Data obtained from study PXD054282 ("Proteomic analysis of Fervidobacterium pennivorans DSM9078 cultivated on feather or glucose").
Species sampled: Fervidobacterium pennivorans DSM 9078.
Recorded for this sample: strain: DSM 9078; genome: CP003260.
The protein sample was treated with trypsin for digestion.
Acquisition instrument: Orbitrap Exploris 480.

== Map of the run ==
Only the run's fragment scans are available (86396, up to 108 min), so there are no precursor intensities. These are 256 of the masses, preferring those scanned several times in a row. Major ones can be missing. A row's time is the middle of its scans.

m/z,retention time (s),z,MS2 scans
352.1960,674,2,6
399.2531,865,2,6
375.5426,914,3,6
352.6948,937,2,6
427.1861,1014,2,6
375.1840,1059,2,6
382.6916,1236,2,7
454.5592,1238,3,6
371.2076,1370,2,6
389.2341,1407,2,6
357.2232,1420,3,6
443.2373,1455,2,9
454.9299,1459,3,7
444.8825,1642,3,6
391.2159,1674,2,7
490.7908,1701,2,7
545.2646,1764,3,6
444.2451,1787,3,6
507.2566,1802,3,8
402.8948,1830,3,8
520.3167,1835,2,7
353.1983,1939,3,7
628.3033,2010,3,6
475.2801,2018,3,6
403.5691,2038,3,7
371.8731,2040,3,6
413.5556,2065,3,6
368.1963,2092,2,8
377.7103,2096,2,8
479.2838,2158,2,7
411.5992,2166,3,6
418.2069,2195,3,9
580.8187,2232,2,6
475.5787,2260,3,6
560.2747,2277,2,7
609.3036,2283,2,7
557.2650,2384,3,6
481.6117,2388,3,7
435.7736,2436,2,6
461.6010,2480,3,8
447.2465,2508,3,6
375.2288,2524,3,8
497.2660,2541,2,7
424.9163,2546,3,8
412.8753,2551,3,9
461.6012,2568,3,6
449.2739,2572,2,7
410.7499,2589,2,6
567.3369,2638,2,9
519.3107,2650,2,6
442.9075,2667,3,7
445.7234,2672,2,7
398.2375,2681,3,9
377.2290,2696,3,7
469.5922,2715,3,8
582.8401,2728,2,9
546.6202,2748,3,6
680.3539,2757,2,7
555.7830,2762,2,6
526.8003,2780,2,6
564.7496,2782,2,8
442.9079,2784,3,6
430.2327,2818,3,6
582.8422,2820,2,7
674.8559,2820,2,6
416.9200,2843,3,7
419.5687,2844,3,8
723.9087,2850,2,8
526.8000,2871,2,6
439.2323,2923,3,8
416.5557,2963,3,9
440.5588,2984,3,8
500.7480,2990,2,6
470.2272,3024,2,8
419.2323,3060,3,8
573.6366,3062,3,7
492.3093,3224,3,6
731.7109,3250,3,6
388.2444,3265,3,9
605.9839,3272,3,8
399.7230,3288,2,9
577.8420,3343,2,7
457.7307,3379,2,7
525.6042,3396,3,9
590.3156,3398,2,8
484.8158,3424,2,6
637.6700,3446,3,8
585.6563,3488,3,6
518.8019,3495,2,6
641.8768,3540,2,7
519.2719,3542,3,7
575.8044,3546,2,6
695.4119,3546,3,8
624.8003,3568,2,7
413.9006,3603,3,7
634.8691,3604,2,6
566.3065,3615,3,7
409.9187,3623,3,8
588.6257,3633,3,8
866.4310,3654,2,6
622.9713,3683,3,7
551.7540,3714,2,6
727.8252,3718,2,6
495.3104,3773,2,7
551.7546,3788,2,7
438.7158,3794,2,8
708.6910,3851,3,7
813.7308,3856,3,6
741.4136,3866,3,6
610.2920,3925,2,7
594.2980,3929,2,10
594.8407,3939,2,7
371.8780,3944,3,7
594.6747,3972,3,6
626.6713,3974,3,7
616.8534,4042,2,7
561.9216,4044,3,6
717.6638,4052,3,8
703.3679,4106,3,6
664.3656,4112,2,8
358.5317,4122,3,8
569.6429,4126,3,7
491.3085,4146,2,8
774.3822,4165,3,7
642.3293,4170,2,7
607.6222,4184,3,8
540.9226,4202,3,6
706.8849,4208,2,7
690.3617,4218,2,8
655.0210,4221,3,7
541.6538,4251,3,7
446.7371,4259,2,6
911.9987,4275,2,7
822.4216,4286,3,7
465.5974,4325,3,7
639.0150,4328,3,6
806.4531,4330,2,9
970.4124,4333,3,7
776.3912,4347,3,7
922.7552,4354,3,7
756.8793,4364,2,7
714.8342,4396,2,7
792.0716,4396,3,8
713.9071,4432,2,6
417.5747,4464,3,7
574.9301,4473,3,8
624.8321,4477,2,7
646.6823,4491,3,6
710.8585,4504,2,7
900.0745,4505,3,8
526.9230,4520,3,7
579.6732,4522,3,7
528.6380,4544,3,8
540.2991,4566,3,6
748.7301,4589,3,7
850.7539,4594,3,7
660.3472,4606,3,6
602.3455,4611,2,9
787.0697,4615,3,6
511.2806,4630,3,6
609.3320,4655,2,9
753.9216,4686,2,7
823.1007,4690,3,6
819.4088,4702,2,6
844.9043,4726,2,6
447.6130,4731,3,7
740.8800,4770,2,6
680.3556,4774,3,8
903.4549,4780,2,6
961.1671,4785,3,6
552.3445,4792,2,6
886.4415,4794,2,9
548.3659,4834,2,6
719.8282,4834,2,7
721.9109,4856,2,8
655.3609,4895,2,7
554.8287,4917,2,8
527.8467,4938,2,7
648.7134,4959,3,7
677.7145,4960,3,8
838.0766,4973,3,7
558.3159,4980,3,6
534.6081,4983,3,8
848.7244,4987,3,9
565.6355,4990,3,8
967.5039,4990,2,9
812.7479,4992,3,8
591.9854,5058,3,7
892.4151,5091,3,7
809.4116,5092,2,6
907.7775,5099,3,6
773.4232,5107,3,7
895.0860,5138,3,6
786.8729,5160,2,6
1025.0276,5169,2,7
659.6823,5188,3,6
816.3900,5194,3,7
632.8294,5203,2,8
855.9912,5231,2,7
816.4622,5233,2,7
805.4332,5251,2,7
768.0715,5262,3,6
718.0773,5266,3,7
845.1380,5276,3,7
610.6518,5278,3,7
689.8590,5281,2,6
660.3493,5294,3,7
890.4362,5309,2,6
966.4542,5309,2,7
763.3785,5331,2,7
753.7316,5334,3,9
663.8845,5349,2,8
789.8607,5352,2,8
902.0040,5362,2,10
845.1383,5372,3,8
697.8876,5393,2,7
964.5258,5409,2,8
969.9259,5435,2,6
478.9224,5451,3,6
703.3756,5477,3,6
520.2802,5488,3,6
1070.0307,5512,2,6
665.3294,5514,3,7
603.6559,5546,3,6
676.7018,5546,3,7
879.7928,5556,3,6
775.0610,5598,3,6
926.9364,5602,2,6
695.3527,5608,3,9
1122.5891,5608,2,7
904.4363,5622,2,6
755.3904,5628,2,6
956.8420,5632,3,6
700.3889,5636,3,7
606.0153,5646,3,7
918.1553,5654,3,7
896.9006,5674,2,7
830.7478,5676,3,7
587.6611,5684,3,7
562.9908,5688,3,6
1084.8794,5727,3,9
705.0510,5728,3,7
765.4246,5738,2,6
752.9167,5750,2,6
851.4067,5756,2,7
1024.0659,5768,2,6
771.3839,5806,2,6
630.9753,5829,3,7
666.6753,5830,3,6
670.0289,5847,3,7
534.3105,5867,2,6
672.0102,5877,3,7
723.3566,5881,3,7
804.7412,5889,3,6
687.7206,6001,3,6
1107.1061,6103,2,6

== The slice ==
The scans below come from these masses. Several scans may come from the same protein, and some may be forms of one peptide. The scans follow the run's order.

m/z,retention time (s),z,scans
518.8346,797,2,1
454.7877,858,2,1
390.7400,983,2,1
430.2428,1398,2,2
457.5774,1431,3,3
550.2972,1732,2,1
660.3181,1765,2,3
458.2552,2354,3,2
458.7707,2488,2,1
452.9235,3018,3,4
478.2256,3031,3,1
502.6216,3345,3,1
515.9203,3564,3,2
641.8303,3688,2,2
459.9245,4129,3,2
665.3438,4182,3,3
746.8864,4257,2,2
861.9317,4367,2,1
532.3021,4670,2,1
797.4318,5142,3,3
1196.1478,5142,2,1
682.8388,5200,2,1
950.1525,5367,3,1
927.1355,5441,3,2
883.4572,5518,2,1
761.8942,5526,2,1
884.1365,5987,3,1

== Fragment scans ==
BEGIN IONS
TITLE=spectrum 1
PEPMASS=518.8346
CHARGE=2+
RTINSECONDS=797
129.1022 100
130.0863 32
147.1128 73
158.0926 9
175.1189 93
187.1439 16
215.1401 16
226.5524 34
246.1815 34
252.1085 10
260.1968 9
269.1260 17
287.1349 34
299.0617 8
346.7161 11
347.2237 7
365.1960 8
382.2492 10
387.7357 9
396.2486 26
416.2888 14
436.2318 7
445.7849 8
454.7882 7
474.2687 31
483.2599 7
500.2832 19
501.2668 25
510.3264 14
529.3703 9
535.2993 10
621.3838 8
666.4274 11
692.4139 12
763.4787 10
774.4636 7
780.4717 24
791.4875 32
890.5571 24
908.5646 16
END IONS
Candidate sequences: {"KKNHIAVVK": 0.99}
Fragment assignments: 129.10 -> y1-H2O; 147.11 -> y1; 246.18 -> y2; 130.09 -> y1-NH3; 791.49 -> b7; 396.25 -> b7^2+; 890.56 -> b8; 780.47 -> y7; 908.56 -> y8; 510.33 -> prec-NH3^2+; 416.29 -> y4; 692.41 -> b6; 346.72 -> b6^2+; 666.43 -> y6; 252.11 -> internal-NH; 387.74 -> b7-NH3^2+; 529.37 -> y5; 445.78 -> b8^2+; 621.38 -> b5; 365.20 -> internal-NHI; 454.79 -> y8^2+; 774.46 -> b7-NH3; 436.23 -> internal-NHIA

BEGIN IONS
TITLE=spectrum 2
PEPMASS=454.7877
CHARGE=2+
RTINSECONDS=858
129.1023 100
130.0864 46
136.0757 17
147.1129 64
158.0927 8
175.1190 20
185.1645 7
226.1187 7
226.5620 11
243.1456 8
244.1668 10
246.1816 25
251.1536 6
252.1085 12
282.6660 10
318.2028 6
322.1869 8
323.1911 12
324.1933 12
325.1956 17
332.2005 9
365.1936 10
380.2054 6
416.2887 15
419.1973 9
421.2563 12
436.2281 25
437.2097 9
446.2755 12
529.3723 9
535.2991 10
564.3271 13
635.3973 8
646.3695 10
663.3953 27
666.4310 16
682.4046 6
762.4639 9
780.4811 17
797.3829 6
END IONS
Against scan 1, the neutral mass is about 128.09 Da lighter. Shared peaks include scan 1's y1, y2, y4, y5, y6 and y7. Shifted by that mass, divided by the ion's charge: that scan's b6 to 564.33 (b5 here), b6^2+ to 282.67 (b5^2+ here), b7 to 663.40 (b6 here), b7^2+ to 332.20 (b6^2+ here), b8 to 762.46 (b7 here).
Candidate sequences: {"KNHIAVVK": 0.99}
Fragment assignments: 129.10 -> y1-H2O; 147.11 -> y1; 130.09 -> y1-NH3; 663.40 -> b6; 436.23 -> internal-NHIA; 246.18 -> y2; 780.48 -> y7; 666.43 -> y6; 416.29 -> y4; 564.33 -> b5; 421.26 -> internal-HIAV; 252.11 -> internal-NH; 446.28 -> prec-NH3^2+; 282.67 -> b5^2+; 365.19 -> internal-NHI; 646.37 -> b6-NH3; 332.20 -> b6^2+; 529.37 -> y5; 762.46 -> b7; 322.19 -> internal-HIA; 635.40 -> a6; 243.15 -> b2; 226.12 -> b2-NH3; 380.21 -> b3

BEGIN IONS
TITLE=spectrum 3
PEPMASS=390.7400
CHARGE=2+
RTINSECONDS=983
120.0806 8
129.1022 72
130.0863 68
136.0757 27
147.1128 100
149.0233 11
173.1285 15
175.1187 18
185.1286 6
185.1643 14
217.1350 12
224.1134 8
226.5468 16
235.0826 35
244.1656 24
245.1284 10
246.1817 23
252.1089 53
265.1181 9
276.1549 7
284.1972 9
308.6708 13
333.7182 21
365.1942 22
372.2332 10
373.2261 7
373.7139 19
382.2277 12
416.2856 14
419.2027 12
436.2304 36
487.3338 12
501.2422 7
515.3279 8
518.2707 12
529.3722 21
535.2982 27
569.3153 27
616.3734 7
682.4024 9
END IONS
Against scan 2, this peptide measures about 128.10 Da lighter. Recurring here: that scan's y1, y2, y4 and y5. Moved by the same mass: scan 2's b3 to 252.11 (b2 here), b5 to 436.23 (b4 here), b6 to 535.30 (b5 here).
Candidate sequences: {"NHIAVVK": 0.99}
Fragment assignments: 147.11 -> y1; 129.10 -> y1-H2O; 130.09 -> y1-NH3; 252.11 -> b2; 436.23 -> b4; 235.08 -> b2-NH3; 535.30 -> b5; 246.18 -> y2; 365.19 -> b3; 529.37 -> y5; 333.72 -> y6^2+; 416.29 -> y4; 419.20 -> b4-NH3; 382.23 -> prec-NH3^2+; 518.27 -> b5-NH3; 284.20 -> internal-IAV; 224.11 -> a2; 185.13 -> internal-IA

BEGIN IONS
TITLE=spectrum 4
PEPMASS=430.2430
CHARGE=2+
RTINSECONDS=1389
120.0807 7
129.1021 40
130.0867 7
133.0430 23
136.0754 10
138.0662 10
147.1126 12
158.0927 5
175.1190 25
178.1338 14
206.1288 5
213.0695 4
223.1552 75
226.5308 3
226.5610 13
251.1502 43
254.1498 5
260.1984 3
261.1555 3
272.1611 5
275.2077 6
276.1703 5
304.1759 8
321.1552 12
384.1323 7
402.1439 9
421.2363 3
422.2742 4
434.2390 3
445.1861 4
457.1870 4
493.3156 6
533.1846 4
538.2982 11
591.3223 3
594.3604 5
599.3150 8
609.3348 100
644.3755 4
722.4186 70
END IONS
Candidate sequences: {"HLASLYR": 0.99}
Fragment assignments: 609.33 -> y5; 223.16 -> a2; 722.42 -> y6; 251.15 -> b2; 175.12 -> y1; 321.16 -> y2-NH3; 538.30 -> y4; 136.08 -> imm Y; 304.18 -> b3-H2O; 272.16 -> internal-LAS; 158.09 -> y1-NH3; 254.15 -> internal-LAS-H2O; 421.24 -> prec-H2O^2+; 434.24 -> y3-NH3; 591.32 -> y5-H2O
Likely also present: C(+57.02)PSGMC(+57.02)TAFKK [z=3] - 147.11 -> y1; 275.21 -> y2; 402.14 -> b4; 422.27 -> y3; 493.32 -> y4; 533.18 -> b5; 594.36 -> y5

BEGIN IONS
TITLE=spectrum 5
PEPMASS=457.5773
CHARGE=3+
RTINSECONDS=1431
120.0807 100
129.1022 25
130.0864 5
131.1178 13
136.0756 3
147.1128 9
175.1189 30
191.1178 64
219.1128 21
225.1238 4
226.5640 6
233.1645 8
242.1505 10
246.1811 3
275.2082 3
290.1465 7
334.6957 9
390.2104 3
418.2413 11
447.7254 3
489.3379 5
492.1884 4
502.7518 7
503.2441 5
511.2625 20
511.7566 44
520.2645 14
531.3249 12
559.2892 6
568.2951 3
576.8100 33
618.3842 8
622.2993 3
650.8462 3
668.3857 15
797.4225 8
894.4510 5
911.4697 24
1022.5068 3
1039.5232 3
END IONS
Candidate sequences: {"AFLQNEHLKDR": 0.99}
Fragment assignments: 120.08 -> imm F; 191.12 -> a2; 511.76 -> y8-NH3^2+; 576.81 -> y9^2+; 175.12 -> y1; 911.47 -> y7; 219.11 -> b2; 511.26 -> y8-H2O^2+; 668.39 -> y5; 520.26 -> y8^2+; 531.32 -> y4; 418.24 -> y3; 242.15 -> internal-LQ; 334.70 -> y5^2+; 797.42 -> y6; 290.15 -> y2; 894.45 -> y7-NH3; 390.21 -> y6-H2O^2+; 1039.52 -> y8; 568.30 -> y9-NH3^2+; 447.73 -> y7-NH3^2+; 1022.51 -> y8-NH3

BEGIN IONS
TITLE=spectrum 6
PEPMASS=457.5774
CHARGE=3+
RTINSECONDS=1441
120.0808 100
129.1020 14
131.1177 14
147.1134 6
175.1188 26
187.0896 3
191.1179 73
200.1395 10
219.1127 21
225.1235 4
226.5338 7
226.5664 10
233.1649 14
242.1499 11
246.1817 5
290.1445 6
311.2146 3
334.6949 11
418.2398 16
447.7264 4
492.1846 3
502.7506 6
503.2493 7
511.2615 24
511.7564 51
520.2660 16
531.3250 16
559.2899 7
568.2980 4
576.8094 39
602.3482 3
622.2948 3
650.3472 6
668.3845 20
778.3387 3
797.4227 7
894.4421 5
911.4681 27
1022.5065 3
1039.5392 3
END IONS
Same precursor as scan 5 and at about the same time. Recurring here: scan 5's y3, y4, y5, y5^2+, y6, y7, y8^2+ and y9^2+.
Candidate sequences: {"AFLQNEHLKDR": 0.99}
Fragment assignments: 120.08 -> imm F; 191.12 -> a2; 511.76 -> y8-NH3^2+; 576.81 -> y9^2+; 911.47 -> y7; 175.12 -> y1; 511.26 -> y8-H2O^2+; 219.11 -> b2; 668.38 -> y5; 520.27 -> y8^2+; 418.24 -> y3; 531.33 -> y4; 334.69 -> y5^2+; 242.15 -> internal-LQ; 797.42 -> y6; 290.14 -> y2; 650.35 -> y10^2+; 894.44 -> y7-NH3; 568.30 -> y9-NH3^2+; 447.73 -> y7-NH3^2+; 1022.51 -> y8-NH3

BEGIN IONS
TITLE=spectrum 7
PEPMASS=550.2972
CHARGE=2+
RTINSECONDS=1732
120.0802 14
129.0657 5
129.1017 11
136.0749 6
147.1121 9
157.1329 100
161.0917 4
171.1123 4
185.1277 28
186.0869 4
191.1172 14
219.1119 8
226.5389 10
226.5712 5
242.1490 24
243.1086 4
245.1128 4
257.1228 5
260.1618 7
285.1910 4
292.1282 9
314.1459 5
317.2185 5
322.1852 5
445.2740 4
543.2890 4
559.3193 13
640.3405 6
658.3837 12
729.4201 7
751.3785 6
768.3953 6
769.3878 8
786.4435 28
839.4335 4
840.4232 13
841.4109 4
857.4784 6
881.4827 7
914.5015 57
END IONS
Relative to scan 5, the neutral mass is about 271.13 Da lighter. Shared peaks include scan 5's b2. Moved by the same mass: scan 5's y3 to 147.11 (y1 here), y7 to 640.34 (y5 here), y8 to 768.40 (y6 here).
Candidate sequences: {"AFLQNEHLK": 0.90}
Fragment assignments: 191.12 -> a2; 120.08 -> imm F; 129.10 -> y1-H2O; 147.11 -> y1; 219.11 -> b2; 881.48 -> y7; 751.38 -> y6-NH3; 768.40 -> y6; 640.34 -> y5

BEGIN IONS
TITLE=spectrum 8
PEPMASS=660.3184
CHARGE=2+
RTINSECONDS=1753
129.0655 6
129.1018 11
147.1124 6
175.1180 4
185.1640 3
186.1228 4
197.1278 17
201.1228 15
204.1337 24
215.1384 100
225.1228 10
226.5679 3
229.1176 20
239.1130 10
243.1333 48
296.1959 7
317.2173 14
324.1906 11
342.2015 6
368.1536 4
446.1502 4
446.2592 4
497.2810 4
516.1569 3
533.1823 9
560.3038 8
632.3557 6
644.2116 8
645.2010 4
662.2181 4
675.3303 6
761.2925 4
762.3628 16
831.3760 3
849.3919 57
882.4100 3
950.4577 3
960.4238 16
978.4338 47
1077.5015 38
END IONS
Candidate sequences: {"EIVESSDNEIGK": 0.99}
Fragment assignments: 215.14 -> a2; 849.39 -> y8; 243.13 -> b2; 978.43 -> y9; 1077.50 -> y10; 204.13 -> y2; 229.12 -> internal-VE; 762.36 -> y7; 960.42 -> y9-H2O; 201.12 -> internal-VE-CO; 317.22 -> y3; 324.19 -> b3-H2O; 129.10 -> y1-H2O; 225.12 -> b2-H2O; 560.30 -> y5; 675.33 -> y6; 147.11 -> y1; 342.20 -> b3; 446.26 -> y4; 446.15 -> internal-SDNE; 186.12 -> y2-H2O; 831.38 -> y8-H2O

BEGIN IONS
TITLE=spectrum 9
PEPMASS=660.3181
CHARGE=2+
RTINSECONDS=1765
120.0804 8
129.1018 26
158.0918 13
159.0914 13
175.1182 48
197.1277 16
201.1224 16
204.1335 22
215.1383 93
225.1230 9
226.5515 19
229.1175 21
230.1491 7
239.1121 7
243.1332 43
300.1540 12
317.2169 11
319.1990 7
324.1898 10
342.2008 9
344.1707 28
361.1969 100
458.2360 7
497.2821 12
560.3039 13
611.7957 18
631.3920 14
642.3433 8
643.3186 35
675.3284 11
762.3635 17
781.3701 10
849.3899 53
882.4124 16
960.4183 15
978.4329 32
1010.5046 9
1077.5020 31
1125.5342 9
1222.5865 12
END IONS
Same precursor as scan 8 and at about the same time. Recurring here: that scan's y2, y3, y5, y6, y7, y8, y9 and y10.
Candidate sequences: {"EIVESSDNEIGK": 0.99}
Fragment assignments: 215.14 -> a2; 849.39 -> y8; 243.13 -> b2; 978.43 -> y9; 1077.50 -> y10; 129.10 -> y1-H2O; 204.13 -> y2; 229.12 -> internal-VE; 762.36 -> y7; 201.12 -> internal-VE-CO; 960.42 -> y9-H2O; 560.30 -> y5; 300.15 -> internal-EIG; 317.22 -> y3; 675.33 -> y6; 324.19 -> b3-H2O; 342.20 -> b3; 225.12 -> b2-H2O

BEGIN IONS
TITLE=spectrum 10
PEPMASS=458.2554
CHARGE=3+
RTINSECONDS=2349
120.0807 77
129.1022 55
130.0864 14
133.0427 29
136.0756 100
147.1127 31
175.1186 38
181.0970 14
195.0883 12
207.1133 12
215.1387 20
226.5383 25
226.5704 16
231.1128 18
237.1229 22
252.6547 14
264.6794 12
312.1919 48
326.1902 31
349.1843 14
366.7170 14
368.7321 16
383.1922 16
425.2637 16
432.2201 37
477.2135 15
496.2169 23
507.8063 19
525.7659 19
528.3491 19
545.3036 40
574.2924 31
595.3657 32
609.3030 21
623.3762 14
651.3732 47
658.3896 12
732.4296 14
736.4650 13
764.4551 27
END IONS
Candidate sequences: {"HRLPFIIM(+15.99)SSR": 0.99}
Fragment assignments: 120.08 -> imm F; 651.37 -> b5; 545.30 -> y5-CH4SO; 175.12 -> y1; 432.22 -> y4-CH4SO; 326.19 -> b5^2+; 764.46 -> b6; 496.22 -> y4; 609.30 -> y5; 623.38 -> a5; 252.65 -> b4^2+; 349.18 -> y3; 736.47 -> a6; 658.39 -> y6-CH4SO

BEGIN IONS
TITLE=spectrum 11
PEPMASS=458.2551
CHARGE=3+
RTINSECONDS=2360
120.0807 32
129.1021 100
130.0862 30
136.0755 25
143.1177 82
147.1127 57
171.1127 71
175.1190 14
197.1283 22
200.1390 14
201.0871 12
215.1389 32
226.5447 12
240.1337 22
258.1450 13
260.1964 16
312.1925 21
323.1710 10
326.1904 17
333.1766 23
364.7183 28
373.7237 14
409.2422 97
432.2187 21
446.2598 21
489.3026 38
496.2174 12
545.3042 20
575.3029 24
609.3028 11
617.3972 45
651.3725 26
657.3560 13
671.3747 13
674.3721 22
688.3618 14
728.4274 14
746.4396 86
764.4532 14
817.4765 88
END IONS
The same precursor as scan 10 and at about the same time. Recurring here: scan 10's b5, b5^2+, b6, y1, y4 and y5.
Candidate sequences: {"HRLPFIIM(+15.99)SSR": 0.90}
Fragment assignments: 746.44 -> b6-H2O; 120.08 -> imm F; 651.37 -> b5; 432.22 -> y4-CH4SO; 545.30 -> y5-CH4SO; 326.19 -> b5^2+; 373.72 -> b6-H2O^2+; 175.12 -> y1; 764.45 -> b6; 496.22 -> y4; 609.30 -> y5
Likely also present: ELVEIGEK [z=2] - 147.11 -> y1; 333.18 -> y3; 446.26 -> y4; 575.30 -> y5; 674.37 -> y6

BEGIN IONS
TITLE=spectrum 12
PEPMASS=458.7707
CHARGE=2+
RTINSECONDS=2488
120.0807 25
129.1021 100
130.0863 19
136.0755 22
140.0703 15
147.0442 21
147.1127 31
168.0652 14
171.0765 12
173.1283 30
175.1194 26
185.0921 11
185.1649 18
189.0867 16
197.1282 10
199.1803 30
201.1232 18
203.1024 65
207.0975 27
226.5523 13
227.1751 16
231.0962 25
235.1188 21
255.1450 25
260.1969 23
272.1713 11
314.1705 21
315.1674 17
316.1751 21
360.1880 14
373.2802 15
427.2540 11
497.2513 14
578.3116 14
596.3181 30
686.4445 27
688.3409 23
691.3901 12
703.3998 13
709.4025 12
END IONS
Candidate sequences: {"TEEAIILK": 0.99}
Fragment assignments: 129.10 -> y1-H2O; 203.10 -> a2; 147.11 -> y1; 686.44 -> y6; 231.10 -> b2; 260.20 -> y2; 314.17 -> internal-EAI; 130.09 -> y1-NH3; 373.28 -> y3; 427.25 -> internal-EAII

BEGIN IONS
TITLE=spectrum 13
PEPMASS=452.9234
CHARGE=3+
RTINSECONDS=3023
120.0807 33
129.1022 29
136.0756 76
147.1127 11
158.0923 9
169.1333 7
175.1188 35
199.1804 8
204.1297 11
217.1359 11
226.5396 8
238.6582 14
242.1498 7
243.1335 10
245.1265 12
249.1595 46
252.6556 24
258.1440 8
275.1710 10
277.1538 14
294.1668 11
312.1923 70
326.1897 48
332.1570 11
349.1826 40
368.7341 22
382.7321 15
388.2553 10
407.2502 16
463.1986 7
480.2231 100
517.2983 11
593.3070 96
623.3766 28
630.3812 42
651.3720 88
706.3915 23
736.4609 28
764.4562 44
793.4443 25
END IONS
Against scan 11, the neutral mass is about 16.00 Da lighter. The peaks in common include scan 11's b5, b5^2+, b6 and y1. Shifted by that mass: that scan's y4 to 480.22, y5 to 593.31.
Candidate sequences: {"HRLPFIIMSSR": 0.99}
Fragment assignments: 480.22 -> y4; 593.31 -> y5; 651.37 -> b5; 326.19 -> b5^2+; 764.46 -> b6; 349.18 -> y3; 175.12 -> y1; 120.08 -> imm F; 736.46 -> a6; 623.38 -> a5; 252.66 -> b4^2+; 706.39 -> y6; 407.25 -> b3; 382.73 -> b6^2+; 245.13 -> y2-NH3; 294.17 -> b2; 204.13 -> b3^2+; 332.16 -> y3-NH3; 158.09 -> y1-NH3; 463.20 -> y4-NH3

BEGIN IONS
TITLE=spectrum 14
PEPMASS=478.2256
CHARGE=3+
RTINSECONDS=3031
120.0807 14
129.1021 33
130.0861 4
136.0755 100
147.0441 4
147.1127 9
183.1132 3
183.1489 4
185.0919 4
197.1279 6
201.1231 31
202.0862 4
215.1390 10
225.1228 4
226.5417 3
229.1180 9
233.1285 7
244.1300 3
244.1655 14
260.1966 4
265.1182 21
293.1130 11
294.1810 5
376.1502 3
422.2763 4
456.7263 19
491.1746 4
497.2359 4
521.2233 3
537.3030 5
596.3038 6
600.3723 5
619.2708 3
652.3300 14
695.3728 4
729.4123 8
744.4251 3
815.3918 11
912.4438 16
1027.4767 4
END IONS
Candidate sequences: {"YEIDPYDDKFK": 0.99}
Fragment assignments: 136.08 -> imm Y; 129.10 -> y1-H2O; 201.12 -> internal-ID-CO; 265.12 -> a2; 456.73 -> y7^2+; 912.44 -> y7; 652.33 -> y5; 120.08 -> imm F; 815.39 -> y6; 293.11 -> b2; 229.12 -> internal-ID; 147.11 -> y1; 294.18 -> y2; 537.30 -> y4; 422.28 -> y3; 130.09 -> y1-NH3; 1027.48 -> y8; 491.17 -> internal-DPYD; 619.27 -> internal-PYDDK; 244.13 -> internal-DK; 376.15 -> internal-DPY; 521.22 -> b4

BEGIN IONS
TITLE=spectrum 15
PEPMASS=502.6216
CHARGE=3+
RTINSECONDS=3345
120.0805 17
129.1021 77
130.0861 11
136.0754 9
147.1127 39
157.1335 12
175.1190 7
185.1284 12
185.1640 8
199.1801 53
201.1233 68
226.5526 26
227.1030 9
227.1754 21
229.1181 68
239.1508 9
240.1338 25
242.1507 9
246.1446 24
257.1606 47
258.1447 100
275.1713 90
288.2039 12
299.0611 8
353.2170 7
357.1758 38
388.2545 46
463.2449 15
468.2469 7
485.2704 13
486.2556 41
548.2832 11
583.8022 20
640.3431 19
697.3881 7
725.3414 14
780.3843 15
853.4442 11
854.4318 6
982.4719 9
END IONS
Candidate sequences: {"LLLALEKFDC(+57.02)RK": 0.99}
Fragment assignments: 129.10 -> y1-H2O; 199.18 -> a2; 147.11 -> y1; 227.18 -> b2; 583.80 -> y9^2+; 640.34 -> y10^2+; 120.08 -> imm F; 463.24 -> y3; 725.34 -> y5; 130.09 -> y1-NH3; 853.44 -> y6; 548.28 -> y8^2+; 982.47 -> y7

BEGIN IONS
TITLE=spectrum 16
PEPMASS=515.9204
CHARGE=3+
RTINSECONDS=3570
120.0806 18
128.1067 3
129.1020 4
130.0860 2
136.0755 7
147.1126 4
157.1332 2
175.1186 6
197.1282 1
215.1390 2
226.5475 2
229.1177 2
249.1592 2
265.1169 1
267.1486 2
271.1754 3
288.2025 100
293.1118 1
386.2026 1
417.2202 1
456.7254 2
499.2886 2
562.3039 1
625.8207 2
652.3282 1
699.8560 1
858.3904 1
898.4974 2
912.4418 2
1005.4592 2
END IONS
Against scan 14, the neutral mass is about 113.08 Da heavier. Shared peaks include scan 14's y1, y5, y7 and y7^2+.
Candidate sequences: {"LYEIDPYDDKFK": 0.90}
Fragment assignments: 120.08 -> imm F; 136.08 -> imm Y; 129.10 -> y1-H2O; 147.11 -> y1; 249.16 -> a2; 912.44 -> y7; 130.09 -> y1-NH3; 456.73 -> y7^2+; 652.33 -> y5

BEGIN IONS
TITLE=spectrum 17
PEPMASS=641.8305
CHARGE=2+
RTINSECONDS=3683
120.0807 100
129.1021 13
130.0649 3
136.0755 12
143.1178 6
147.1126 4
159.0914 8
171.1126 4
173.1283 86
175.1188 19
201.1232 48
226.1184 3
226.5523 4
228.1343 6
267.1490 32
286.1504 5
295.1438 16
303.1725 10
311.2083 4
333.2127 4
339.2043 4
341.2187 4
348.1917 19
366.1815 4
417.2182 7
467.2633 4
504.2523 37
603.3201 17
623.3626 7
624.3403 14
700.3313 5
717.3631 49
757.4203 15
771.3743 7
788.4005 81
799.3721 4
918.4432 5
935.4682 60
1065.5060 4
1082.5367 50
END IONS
Candidate sequences: {"SIFFANVSNQR": 0.99}
Fragment assignments: 120.08 -> imm F; 173.13 -> a2; 788.40 -> y7; 935.47 -> y8; 1082.54 -> y9; 717.36 -> y6; 201.12 -> b2; 504.25 -> y4; 267.15 -> internal-FF-CO; 175.12 -> y1; 348.19 -> b3; 603.32 -> y5; 295.14 -> internal-FF; 771.37 -> y7-NH3; 417.22 -> y3; 700.33 -> y6-NH3; 918.44 -> y8-NH3; 286.15 -> y2-NH3; 1065.51 -> y9-NH3; 366.18 -> internal-FFA

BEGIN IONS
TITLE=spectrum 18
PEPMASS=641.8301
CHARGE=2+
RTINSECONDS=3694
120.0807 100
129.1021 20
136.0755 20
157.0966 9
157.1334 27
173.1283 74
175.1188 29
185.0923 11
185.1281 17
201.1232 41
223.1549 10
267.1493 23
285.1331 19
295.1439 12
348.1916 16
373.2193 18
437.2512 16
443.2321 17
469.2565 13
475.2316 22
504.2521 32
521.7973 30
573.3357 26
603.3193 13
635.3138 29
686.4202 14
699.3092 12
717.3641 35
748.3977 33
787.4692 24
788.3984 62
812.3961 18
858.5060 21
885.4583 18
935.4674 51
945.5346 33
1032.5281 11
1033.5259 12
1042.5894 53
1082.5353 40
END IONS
Same precursor as scan 17 and at about the same time. Shared peaks include that scan's b3, y1, y4, y5, y6, y7, y8 and y9.
Candidate sequences: {"SIFFANVSNQR": 0.99}
Fragment assignments: 120.08 -> imm F; 173.13 -> a2; 788.40 -> y7; 935.47 -> y8; 201.12 -> b2; 1082.54 -> y9; 717.36 -> y6; 504.25 -> y4; 175.12 -> y1; 267.15 -> internal-FF-CO; 348.19 -> b3; 603.32 -> y5; 295.14 -> internal-FF
Likely also present: AGIPSATISIPTR [z=2] - 373.22 -> y3; 573.34 -> y5; 686.42 -> y6; 787.47 -> y7; 858.51 -> y8; 945.53 -> y9; 1042.59 -> y10

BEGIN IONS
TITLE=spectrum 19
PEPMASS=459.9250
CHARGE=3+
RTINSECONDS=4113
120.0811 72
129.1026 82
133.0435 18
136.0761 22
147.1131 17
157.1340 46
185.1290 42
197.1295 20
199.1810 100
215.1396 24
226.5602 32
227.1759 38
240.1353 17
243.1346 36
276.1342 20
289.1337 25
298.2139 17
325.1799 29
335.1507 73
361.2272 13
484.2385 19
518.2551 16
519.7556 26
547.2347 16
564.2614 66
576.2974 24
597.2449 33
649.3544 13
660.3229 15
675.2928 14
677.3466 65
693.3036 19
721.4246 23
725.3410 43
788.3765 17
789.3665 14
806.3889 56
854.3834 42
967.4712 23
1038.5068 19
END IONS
Compared with scan 15, the neutral mass is about 128.09 Da lighter. Recurring here: that scan's b2. Moved by the same mass, divided by the ion's charge: that scan's y3 to 335.15 (y2 here), y5 to 597.24 (y4 here), y6 to 725.34 (y5 here), y7 to 854.38 (y6 here), y8^2+ to 484.24 (y7^2+ here).
Candidate sequences: {"LLLALEKFDC(+57.02)R": 0.99}
Fragment assignments: 199.18 -> a2; 335.15 -> y2; 120.08 -> imm F; 725.34 -> y5; 854.38 -> y6; 227.18 -> b2; 597.24 -> y4; 519.76 -> y8^2+; 576.30 -> y9^2+; 967.47 -> y7; 1038.51 -> y8; 484.24 -> y7^2+; 133.04 -> imm C(cam); 298.21 -> internal-LLA

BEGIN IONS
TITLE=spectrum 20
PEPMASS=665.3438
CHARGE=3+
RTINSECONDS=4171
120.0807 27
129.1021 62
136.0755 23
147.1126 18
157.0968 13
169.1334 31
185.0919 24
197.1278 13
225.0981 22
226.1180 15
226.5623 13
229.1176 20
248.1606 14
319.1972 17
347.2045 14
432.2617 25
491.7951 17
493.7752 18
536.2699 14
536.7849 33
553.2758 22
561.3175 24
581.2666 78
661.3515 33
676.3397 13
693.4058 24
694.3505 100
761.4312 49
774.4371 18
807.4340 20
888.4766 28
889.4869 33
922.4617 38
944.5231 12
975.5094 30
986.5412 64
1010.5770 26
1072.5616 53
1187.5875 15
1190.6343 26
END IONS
Candidate sequences: {"SHGEGLLIDPSNINDIATK": 0.99}
Fragment assignments: 694.35 -> b7; 581.27 -> b6; 129.10 -> y1-H2O; 1072.56 -> y10; 922.46 -> b9; 661.35 -> y6; 536.78 -> y10^2+; 975.51 -> y9; 888.48 -> y8; 185.09 -> internal-PS; 225.10 -> b2; 553.28 -> a6; 807.43 -> b8; 229.12 -> internal-ID; 774.44 -> y7; 147.11 -> y1; 319.20 -> y3; 1187.59 -> y11; 248.16 -> y2; 676.34 -> b7-H2O; 157.10 -> internal-PS-CO

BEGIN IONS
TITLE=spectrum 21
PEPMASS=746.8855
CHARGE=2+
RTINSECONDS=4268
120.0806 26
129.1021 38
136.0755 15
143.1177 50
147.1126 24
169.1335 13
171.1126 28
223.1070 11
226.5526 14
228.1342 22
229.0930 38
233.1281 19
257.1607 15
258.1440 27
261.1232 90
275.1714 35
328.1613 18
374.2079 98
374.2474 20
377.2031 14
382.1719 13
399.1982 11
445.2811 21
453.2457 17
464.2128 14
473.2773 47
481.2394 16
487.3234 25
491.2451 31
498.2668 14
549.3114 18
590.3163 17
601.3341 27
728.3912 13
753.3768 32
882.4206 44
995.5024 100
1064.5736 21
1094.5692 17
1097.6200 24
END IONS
Candidate sequences: {"GINNVLEYVNTEK": 0.99}
Fragment assignments: 995.50 -> y8; 143.12 -> a2; 882.42 -> y7; 229.09 -> internal-NN; 129.10 -> y1-H2O; 753.38 -> y6; 491.25 -> y4; 171.11 -> b2; 258.14 -> y2-H2O; 147.11 -> y1; 228.13 -> internal-IN; 328.16 -> internal-NNV; 1094.57 -> y9; 590.32 -> y5; 481.24 -> b5-NH3; 257.16 -> a3; 136.08 -> imm Y; 498.27 -> b5; 377.20 -> y3; 382.17 -> b4-NH3; 399.20 -> b4

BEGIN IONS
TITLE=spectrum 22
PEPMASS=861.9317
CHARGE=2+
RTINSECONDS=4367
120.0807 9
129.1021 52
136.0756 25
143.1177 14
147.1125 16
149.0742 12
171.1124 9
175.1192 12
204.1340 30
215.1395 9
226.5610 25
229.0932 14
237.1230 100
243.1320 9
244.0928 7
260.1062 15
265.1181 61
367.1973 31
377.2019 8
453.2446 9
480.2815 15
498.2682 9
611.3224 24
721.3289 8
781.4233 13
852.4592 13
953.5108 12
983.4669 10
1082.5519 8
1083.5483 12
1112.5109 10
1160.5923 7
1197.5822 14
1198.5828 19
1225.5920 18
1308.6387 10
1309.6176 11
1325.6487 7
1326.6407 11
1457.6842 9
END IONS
Against scan 21, the neutral mass is about 230.09 Da heavier. The peaks in common include scan 21's b2 and b5. Shifted by that mass: that scan's y1 to 377.20 (y3 here), y4 to 721.33 (y6 here), y6 to 983.47 (y8 here), y7 to 1112.51 (y9 here), y8 to 1225.59 (y10 here).
Candidate sequences: {"GINNVLEYVNTEKTE": 0.90}
Fragment assignments: 136.08 -> imm Y; 1225.59 -> y10; 143.12 -> a2; 983.47 -> y8; 1112.51 -> y9; 498.27 -> b5; 171.11 -> b2; 377.20 -> y3; 721.33 -> y6

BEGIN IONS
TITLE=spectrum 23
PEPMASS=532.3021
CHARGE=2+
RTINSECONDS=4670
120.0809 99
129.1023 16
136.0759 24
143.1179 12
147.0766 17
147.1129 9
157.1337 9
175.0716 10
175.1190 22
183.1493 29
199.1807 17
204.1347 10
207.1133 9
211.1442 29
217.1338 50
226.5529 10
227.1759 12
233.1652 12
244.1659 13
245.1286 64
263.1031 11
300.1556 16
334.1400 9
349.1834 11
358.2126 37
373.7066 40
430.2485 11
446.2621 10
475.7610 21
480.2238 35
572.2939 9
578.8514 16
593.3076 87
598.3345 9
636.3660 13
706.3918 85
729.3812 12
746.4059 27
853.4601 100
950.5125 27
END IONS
Against scan 13, this peptide measures about 293.16 Da lighter. Shared peaks include scan 13's y1, y3, y4, y5 and y6. Moved by the same mass: that scan's b5 to 358.21 (b3 here).
Candidate sequences: {"LPFIIMSSR": 0.99}
Fragment assignments: 853.46 -> y7; 120.08 -> imm F; 593.31 -> y5; 706.39 -> y6; 245.13 -> internal-PF; 217.13 -> internal-PF-CO; 358.21 -> b3; 480.22 -> y4; 211.14 -> b2; 183.15 -> a2; 950.51 -> y8; 175.12 -> y1; 475.76 -> y8^2+; 147.08 -> internal-SS-CO; 199.18 -> internal-II-CO; 227.18 -> internal-II; 349.18 -> y3; 175.07 -> internal-SS

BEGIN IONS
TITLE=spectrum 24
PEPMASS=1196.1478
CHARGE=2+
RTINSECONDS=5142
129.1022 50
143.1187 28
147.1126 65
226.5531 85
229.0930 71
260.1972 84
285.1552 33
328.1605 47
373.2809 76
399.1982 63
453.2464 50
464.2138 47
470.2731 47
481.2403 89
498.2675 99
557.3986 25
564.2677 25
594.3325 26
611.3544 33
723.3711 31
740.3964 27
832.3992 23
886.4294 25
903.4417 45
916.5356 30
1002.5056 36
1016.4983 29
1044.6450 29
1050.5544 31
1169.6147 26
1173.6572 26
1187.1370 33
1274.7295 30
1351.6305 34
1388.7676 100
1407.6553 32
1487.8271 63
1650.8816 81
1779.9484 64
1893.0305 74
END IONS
Candidate sequences: {"GINNVLEYVNTEKTEEAIILK isolated at M+1": 0.99}
Fragment assignments: 1388.77 -> y12; 498.27 -> b5; 481.24 -> b5-NH3; 260.20 -> y2; 1650.88 -> y14; 373.28 -> y3; 1893.03 -> y16; 229.09 -> internal-NN; 147.11 -> y1; 1779.95 -> y15; 399.20 -> b4; 1487.83 -> y13; 129.10 -> y1-H2O; 328.16 -> internal-NNV; 470.27 -> a5; 903.44 -> b8; 1002.51 -> b9; 611.35 -> b6; 285.16 -> b3; 1187.14 -> prec-NH3^2+; 723.37 -> b7-NH3; 916.54 -> y8; 1274.73 -> y11; 1044.65 -> y9; 143.12 -> a2; 740.40 -> b7; 594.33 -> b6-NH3; 1173.66 -> y10; 557.40 -> y5; 886.43 -> b8-NH3

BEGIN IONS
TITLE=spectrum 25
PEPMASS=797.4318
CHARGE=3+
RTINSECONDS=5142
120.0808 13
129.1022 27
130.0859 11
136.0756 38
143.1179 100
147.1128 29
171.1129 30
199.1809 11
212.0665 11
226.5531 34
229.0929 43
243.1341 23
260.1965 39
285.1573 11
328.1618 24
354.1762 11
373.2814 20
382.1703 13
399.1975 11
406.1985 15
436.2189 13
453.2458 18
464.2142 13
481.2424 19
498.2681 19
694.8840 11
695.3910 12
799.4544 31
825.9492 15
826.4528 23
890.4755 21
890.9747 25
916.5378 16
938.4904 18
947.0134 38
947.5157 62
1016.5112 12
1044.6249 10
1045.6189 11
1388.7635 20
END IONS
Compared with scan 22, the neutral mass is about 667.42 Da heavier. The peaks in common include scan 22's b2 and b5. Moved by the same mass: that scan's y3 to 1044.62 (y9 here), y6 to 1388.76 (y12 here).
Candidate sequences: {"GINNVLEYVNTEKTEEAIILK": 0.99}
Fragment assignments: 143.12 -> a2; 947.52 -> y16^2+ isotope; 229.09 -> internal-NN; 260.20 -> y2; 947.01 -> y16^2+; 136.08 -> imm Y; 171.11 -> b2; 147.11 -> y1; 129.10 -> y1-H2O; 890.97 -> y15^2+ isotope; 328.16 -> internal-NNV; 243.13 -> internal-LE; 826.45 -> y14^2+ isotope; 890.48 -> y15^2+; 373.28 -> y3; 1388.76 -> y12; 498.27 -> b5; 481.24 -> b5-NH3; 938.49 -> y16-NH3^2+; 916.54 -> y8; 406.20 -> internal-LEY; 825.95 -> y14^2+; 382.17 -> b4-NH3; 695.39 -> y12^2+ isotope; 399.20 -> b4; 130.09 -> y1-NH3; 285.16 -> b3; 1045.62 -> y9 isotope; 694.88 -> y12^2+; 1044.62 -> y9

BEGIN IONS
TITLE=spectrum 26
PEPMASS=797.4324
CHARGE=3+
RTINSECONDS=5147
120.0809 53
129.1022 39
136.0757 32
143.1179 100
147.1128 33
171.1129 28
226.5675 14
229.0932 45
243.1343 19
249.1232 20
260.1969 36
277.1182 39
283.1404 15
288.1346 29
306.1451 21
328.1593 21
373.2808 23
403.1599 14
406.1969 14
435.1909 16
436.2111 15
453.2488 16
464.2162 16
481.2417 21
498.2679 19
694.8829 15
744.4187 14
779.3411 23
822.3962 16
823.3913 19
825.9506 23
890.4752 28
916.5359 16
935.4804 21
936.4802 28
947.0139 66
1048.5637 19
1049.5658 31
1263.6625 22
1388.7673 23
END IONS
The same precursor as scan 25 and at about the same time. Recurring here: scan 25's y2, y3, y8, y12, y12^2+, y14^2+, y15^2+ and y16^2+.
Candidate sequences: {"GINNVLEYVNTEKTEEAIILK": 0.99}
Fragment assignments: 143.12 -> a2; 947.01 -> y16^2+; 229.09 -> internal-NN; 129.10 -> y1-H2O; 260.20 -> y2; 147.11 -> y1; 136.08 -> imm Y; 890.48 -> y15^2+; 171.11 -> b2; 825.95 -> y14^2+; 1388.77 -> y12; 373.28 -> y3; 328.16 -> internal-NNV; 481.24 -> b5-NH3; 243.13 -> internal-LE; 498.27 -> b5; 916.54 -> y8; 694.88 -> y12^2+; 406.20 -> internal-LEY; 744.42 -> y13^2+

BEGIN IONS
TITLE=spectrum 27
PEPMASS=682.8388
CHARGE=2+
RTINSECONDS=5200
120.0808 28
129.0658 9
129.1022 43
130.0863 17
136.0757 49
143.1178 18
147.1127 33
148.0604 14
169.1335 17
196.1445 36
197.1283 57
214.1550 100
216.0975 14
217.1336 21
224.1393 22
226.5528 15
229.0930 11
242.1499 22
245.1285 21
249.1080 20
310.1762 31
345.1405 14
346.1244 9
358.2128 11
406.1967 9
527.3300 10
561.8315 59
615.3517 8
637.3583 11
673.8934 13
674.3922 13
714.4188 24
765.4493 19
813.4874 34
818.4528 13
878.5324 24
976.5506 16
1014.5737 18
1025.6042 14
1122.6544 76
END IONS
Candidate sequences: {"GINNVLEYVNTE": 0.60}
Fragment assignments: 136.08 -> imm Y; 249.11 -> y2; 143.12 -> a2; 345.14 -> y3-H2O; 148.06 -> y1; 346.12 -> y3-NH3

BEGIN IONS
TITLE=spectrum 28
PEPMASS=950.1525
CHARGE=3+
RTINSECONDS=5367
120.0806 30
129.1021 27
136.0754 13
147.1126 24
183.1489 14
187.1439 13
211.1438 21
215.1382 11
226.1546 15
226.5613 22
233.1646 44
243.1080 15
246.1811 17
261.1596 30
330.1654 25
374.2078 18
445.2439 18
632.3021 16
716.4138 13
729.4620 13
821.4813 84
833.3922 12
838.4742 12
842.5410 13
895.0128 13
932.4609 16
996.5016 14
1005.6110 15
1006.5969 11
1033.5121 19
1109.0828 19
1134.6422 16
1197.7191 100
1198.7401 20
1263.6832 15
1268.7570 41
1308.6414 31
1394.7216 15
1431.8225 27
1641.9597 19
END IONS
Candidate sequences: {"IFNQEPKPEDKQMEEYIEQLLVK": 0.99}
Fragment assignments: 233.16 -> a2; 261.16 -> b2; 120.08 -> imm F; 129.10 -> y1-H2O; 147.11 -> y1; 1109.08 -> y18^2+; 246.18 -> y2; 632.30 -> b5; 1134.64 -> y9; 1394.72 -> y11; 1263.68 -> y10; 996.50 -> y16^2+; 136.08 -> imm Y; 842.54 -> y7

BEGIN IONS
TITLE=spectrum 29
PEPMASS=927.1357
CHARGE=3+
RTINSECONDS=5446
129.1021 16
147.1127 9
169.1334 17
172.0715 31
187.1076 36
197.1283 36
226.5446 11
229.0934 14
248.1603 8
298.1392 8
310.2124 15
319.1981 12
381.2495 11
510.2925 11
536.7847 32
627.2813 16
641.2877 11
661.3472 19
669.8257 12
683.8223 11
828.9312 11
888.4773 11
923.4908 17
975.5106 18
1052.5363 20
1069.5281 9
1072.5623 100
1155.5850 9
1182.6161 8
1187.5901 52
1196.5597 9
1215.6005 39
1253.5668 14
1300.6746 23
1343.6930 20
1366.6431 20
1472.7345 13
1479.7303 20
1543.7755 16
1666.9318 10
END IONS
Against scan 20, this peptide measures about 785.38 Da heavier. Recurring here: that scan's y2, y3, y6, y8, y9, y10, y10^2+ and y11. Moved by the same mass: that scan's b6 to 1366.64 (b14 here), b7 to 1479.73 (b15 here).
Candidate sequences: {"NGGPAEIFSHGEGLLIDPSNINDIATK": 0.99}
Fragment assignments: 1072.56 -> y10; 1187.59 -> y11; 536.78 -> y10^2+; 172.07 -> b2; 1300.67 -> y12; 1479.73 -> b15; 1366.64 -> b14; 661.35 -> y6; 975.51 -> y9; 129.10 -> y1-H2O; 627.28 -> b13^2+; 229.09 -> b3; 319.20 -> y3; 888.48 -> y8; 641.29 -> internal-PSNIND; 683.82 -> b14^2+; 147.11 -> y1; 298.14 -> internal-PAE; 248.16 -> y2

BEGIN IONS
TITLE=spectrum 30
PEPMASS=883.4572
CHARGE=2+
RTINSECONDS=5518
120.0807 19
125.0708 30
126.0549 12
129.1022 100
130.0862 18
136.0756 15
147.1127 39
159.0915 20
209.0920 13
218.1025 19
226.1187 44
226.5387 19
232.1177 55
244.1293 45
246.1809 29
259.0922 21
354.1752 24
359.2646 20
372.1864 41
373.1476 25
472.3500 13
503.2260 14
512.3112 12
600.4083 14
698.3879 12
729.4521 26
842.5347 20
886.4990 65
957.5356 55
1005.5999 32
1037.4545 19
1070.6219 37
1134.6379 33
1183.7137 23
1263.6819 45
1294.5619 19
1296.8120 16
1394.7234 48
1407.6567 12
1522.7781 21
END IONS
Compared with scan 28, this peptide measures about 1082.54 Da lighter. The peaks in common include scan 28's y1, y2, y7, y9, y10 and y11.
Candidate sequences: {"DKQMEEYIEQLLVK": 0.99}
Fragment assignments: 129.10 -> y1-H2O; 1394.72 -> y11; 244.13 -> b2; 1263.68 -> y10; 226.12 -> b2-H2O; 372.19 -> b3; 147.11 -> y1; 1134.64 -> y9; 1005.60 -> y8; 246.18 -> y2; 729.45 -> y6; 354.18 -> b3-H2O; 1522.78 -> y12; 259.09 -> internal-EE; 359.26 -> y3; 842.53 -> y7; 1037.45 -> b8; 1294.56 -> b10; 130.09 -> y1-NH3; 136.08 -> imm Y; 600.41 -> y5; 503.23 -> b4; 472.35 -> y4; 1407.66 -> b11

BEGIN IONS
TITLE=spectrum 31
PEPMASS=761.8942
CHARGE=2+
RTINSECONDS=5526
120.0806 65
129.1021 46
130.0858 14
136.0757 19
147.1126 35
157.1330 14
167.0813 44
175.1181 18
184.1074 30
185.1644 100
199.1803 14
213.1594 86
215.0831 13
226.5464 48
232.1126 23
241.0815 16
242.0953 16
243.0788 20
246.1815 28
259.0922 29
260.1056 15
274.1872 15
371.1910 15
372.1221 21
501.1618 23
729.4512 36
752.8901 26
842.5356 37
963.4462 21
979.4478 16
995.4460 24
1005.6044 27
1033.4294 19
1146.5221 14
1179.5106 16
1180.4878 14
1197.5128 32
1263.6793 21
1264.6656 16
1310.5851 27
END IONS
Against scan 30, this peptide measures about 243.13 Da lighter. The peaks in common include scan 30's y1, y2, y6, y7, y8 and y10. Moved by the same mass: that scan's b4 to 260.11 (b2 here).
Candidate sequences: {"QMEEYIEQLLVK": 0.99}
Fragment assignments: 129.10 -> y1-H2O; 842.54 -> y7; 729.45 -> y6; 147.11 -> y1; 246.18 -> y2; 1005.60 -> y8; 752.89 -> prec-H2O^2+; 232.11 -> a2; 501.16 -> b4-NH3; 1263.68 -> y10; 372.12 -> b3-NH3; 243.08 -> b2-NH3; 136.08 -> imm Y; 1033.43 -> b8-H2O; 242.10 -> b2-H2O; 371.19 -> internal-IEQ; 260.11 -> b2; 130.09 -> y1-NH3; 1146.52 -> b9-H2O

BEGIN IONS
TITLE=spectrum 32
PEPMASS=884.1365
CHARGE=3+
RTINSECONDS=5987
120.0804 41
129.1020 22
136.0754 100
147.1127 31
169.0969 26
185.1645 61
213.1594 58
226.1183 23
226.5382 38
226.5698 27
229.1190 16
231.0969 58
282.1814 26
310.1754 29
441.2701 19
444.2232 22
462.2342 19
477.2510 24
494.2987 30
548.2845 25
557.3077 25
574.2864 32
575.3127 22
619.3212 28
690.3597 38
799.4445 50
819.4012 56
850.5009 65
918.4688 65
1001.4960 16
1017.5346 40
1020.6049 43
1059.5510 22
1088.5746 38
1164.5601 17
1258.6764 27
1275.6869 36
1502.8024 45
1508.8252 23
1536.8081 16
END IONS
Candidate sequences: {"GSVFALPALYEPFGLAVVEAAAC(+57.02)GLK": 0.99}
Fragment assignments: 136.08 -> imm Y; 918.47 -> y9; 819.40 -> y8; 1502.80 -> y15; 120.08 -> imm F; 1017.53 -> y10; 1088.57 -> y11; 690.36 -> y7; 574.29 -> internal-PALYE; 147.11 -> y1; 619.32 -> y6; 1258.68 -> y13; 169.10 -> internal-PA; 282.18 -> internal-ALP; 557.31 -> b6-H2O; 548.28 -> y5; 477.25 -> y4; 226.12 -> b3-H2O; 129.10 -> y1-H2O; 575.31 -> b6; 444.22 -> b5-H2O; 462.23 -> b5; 229.12 -> internal-VE

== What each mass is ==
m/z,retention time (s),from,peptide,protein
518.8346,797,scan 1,KKNHIAVVK,sucrose-phosphate synthase (H9UAV3)
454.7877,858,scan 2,KNHIAVVK,sucrose-phosphate synthase (H9UAV3)
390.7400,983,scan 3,NHIAVVK,sucrose-phosphate synthase (H9UAV3)
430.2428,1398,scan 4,HLASLYR,sucrose-phosphate synthase (H9UAV3)
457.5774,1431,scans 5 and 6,AFLQNEHLKDR,sucrose-phosphate synthase (H9UAV3)
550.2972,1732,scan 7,AFLQNEHLK,sucrose-phosphate synthase (H9UAV3)
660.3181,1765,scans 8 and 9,EIVESSDNEIGK,sucrose-phosphate synthase (H9UAV3)
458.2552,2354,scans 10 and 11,HRLPFIIM(+15.99)SSR,sucrose-phosphate synthase (H9UAV3)
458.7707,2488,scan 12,TEEAIILK,sucrose-phosphate synthase (H9UAV3)
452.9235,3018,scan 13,HRLPFIIMSSR,sucrose-phosphate synthase (H9UAV3)
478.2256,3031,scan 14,YEIDPYDDKFK,sucrose-phosphate synthase (H9UAV3)
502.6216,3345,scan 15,LLLALEKFDC(+57.02)RK,sucrose-phosphate synthase (H9UAV3)
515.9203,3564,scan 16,LYEIDPYDDKFK,sucrose-phosphate synthase (H9UAV3)
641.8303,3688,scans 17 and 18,SIFFANVSNQR,sucrose-phosphate synthase (H9UAV3)
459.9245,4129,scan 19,LLLALEKFDC(+57.02)R,sucrose-phosphate synthase (H9UAV3)
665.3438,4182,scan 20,SHGEGLLIDPSNINDIATK,sucrose-phosphate synthase (H9UAV3)
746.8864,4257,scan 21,GINNVLEYVNTEK,sucrose-phosphate synthase (H9UAV3)
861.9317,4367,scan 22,GINNVLEYVNTEKTE,sucrose-phosphate synthase (H9UAV3)
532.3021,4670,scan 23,LPFIIMSSR,sucrose-phosphate synthase (H9UAV3)
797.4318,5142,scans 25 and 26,GINNVLEYVNTEKTEEAIILK,sucrose-phosphate synthase (H9UAV3)
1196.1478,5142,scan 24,GINNVLEYVNTEKTEEAIILK isolated at M+1,sucrose-phosphate synthase (H9UAV3)
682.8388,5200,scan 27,GINNVLEYVNTE (uncertain),"sucrose-phosphate synthase (H9UAV3), if the peptide is right"
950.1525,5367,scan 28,IFNQEPKPEDKQMEEYIEQLLVK,sucrose-phosphate synthase (H9UAV3)
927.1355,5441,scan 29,NGGPAEIFSHGEGLLIDPSNINDIATK,sucrose-phosphate synthase (H9UAV3)
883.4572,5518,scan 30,DKQMEEYIEQLLVK,sucrose-phosphate synthase (H9UAV3)
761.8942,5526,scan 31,QMEEYIEQLLVK,sucrose-phosphate synthase (H9UAV3)
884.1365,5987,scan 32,GSVFALPALYEPFGLAVVEAAAC(+57.02)GLK,sucrose-phosphate synthase (H9UAV3)

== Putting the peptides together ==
- Scans 1, 2, 3, 4, 5, 6, 7, 8, 9, 10, 11, 12, 13, 14, 15, 16, 17, 18, 19, 20, 21, 22, 23, 24, 25, 26, 28, 29, 30, 31 and 32: 24 peptides of sucrose-phosphate synthase (Ferpe_0508, H9UAV3). These scans cover residues 210-221, 231-253, 259-269, 273-292, 301-351, 357-382 and 388-426 of its 475 residues. Scan 27 may belong here too.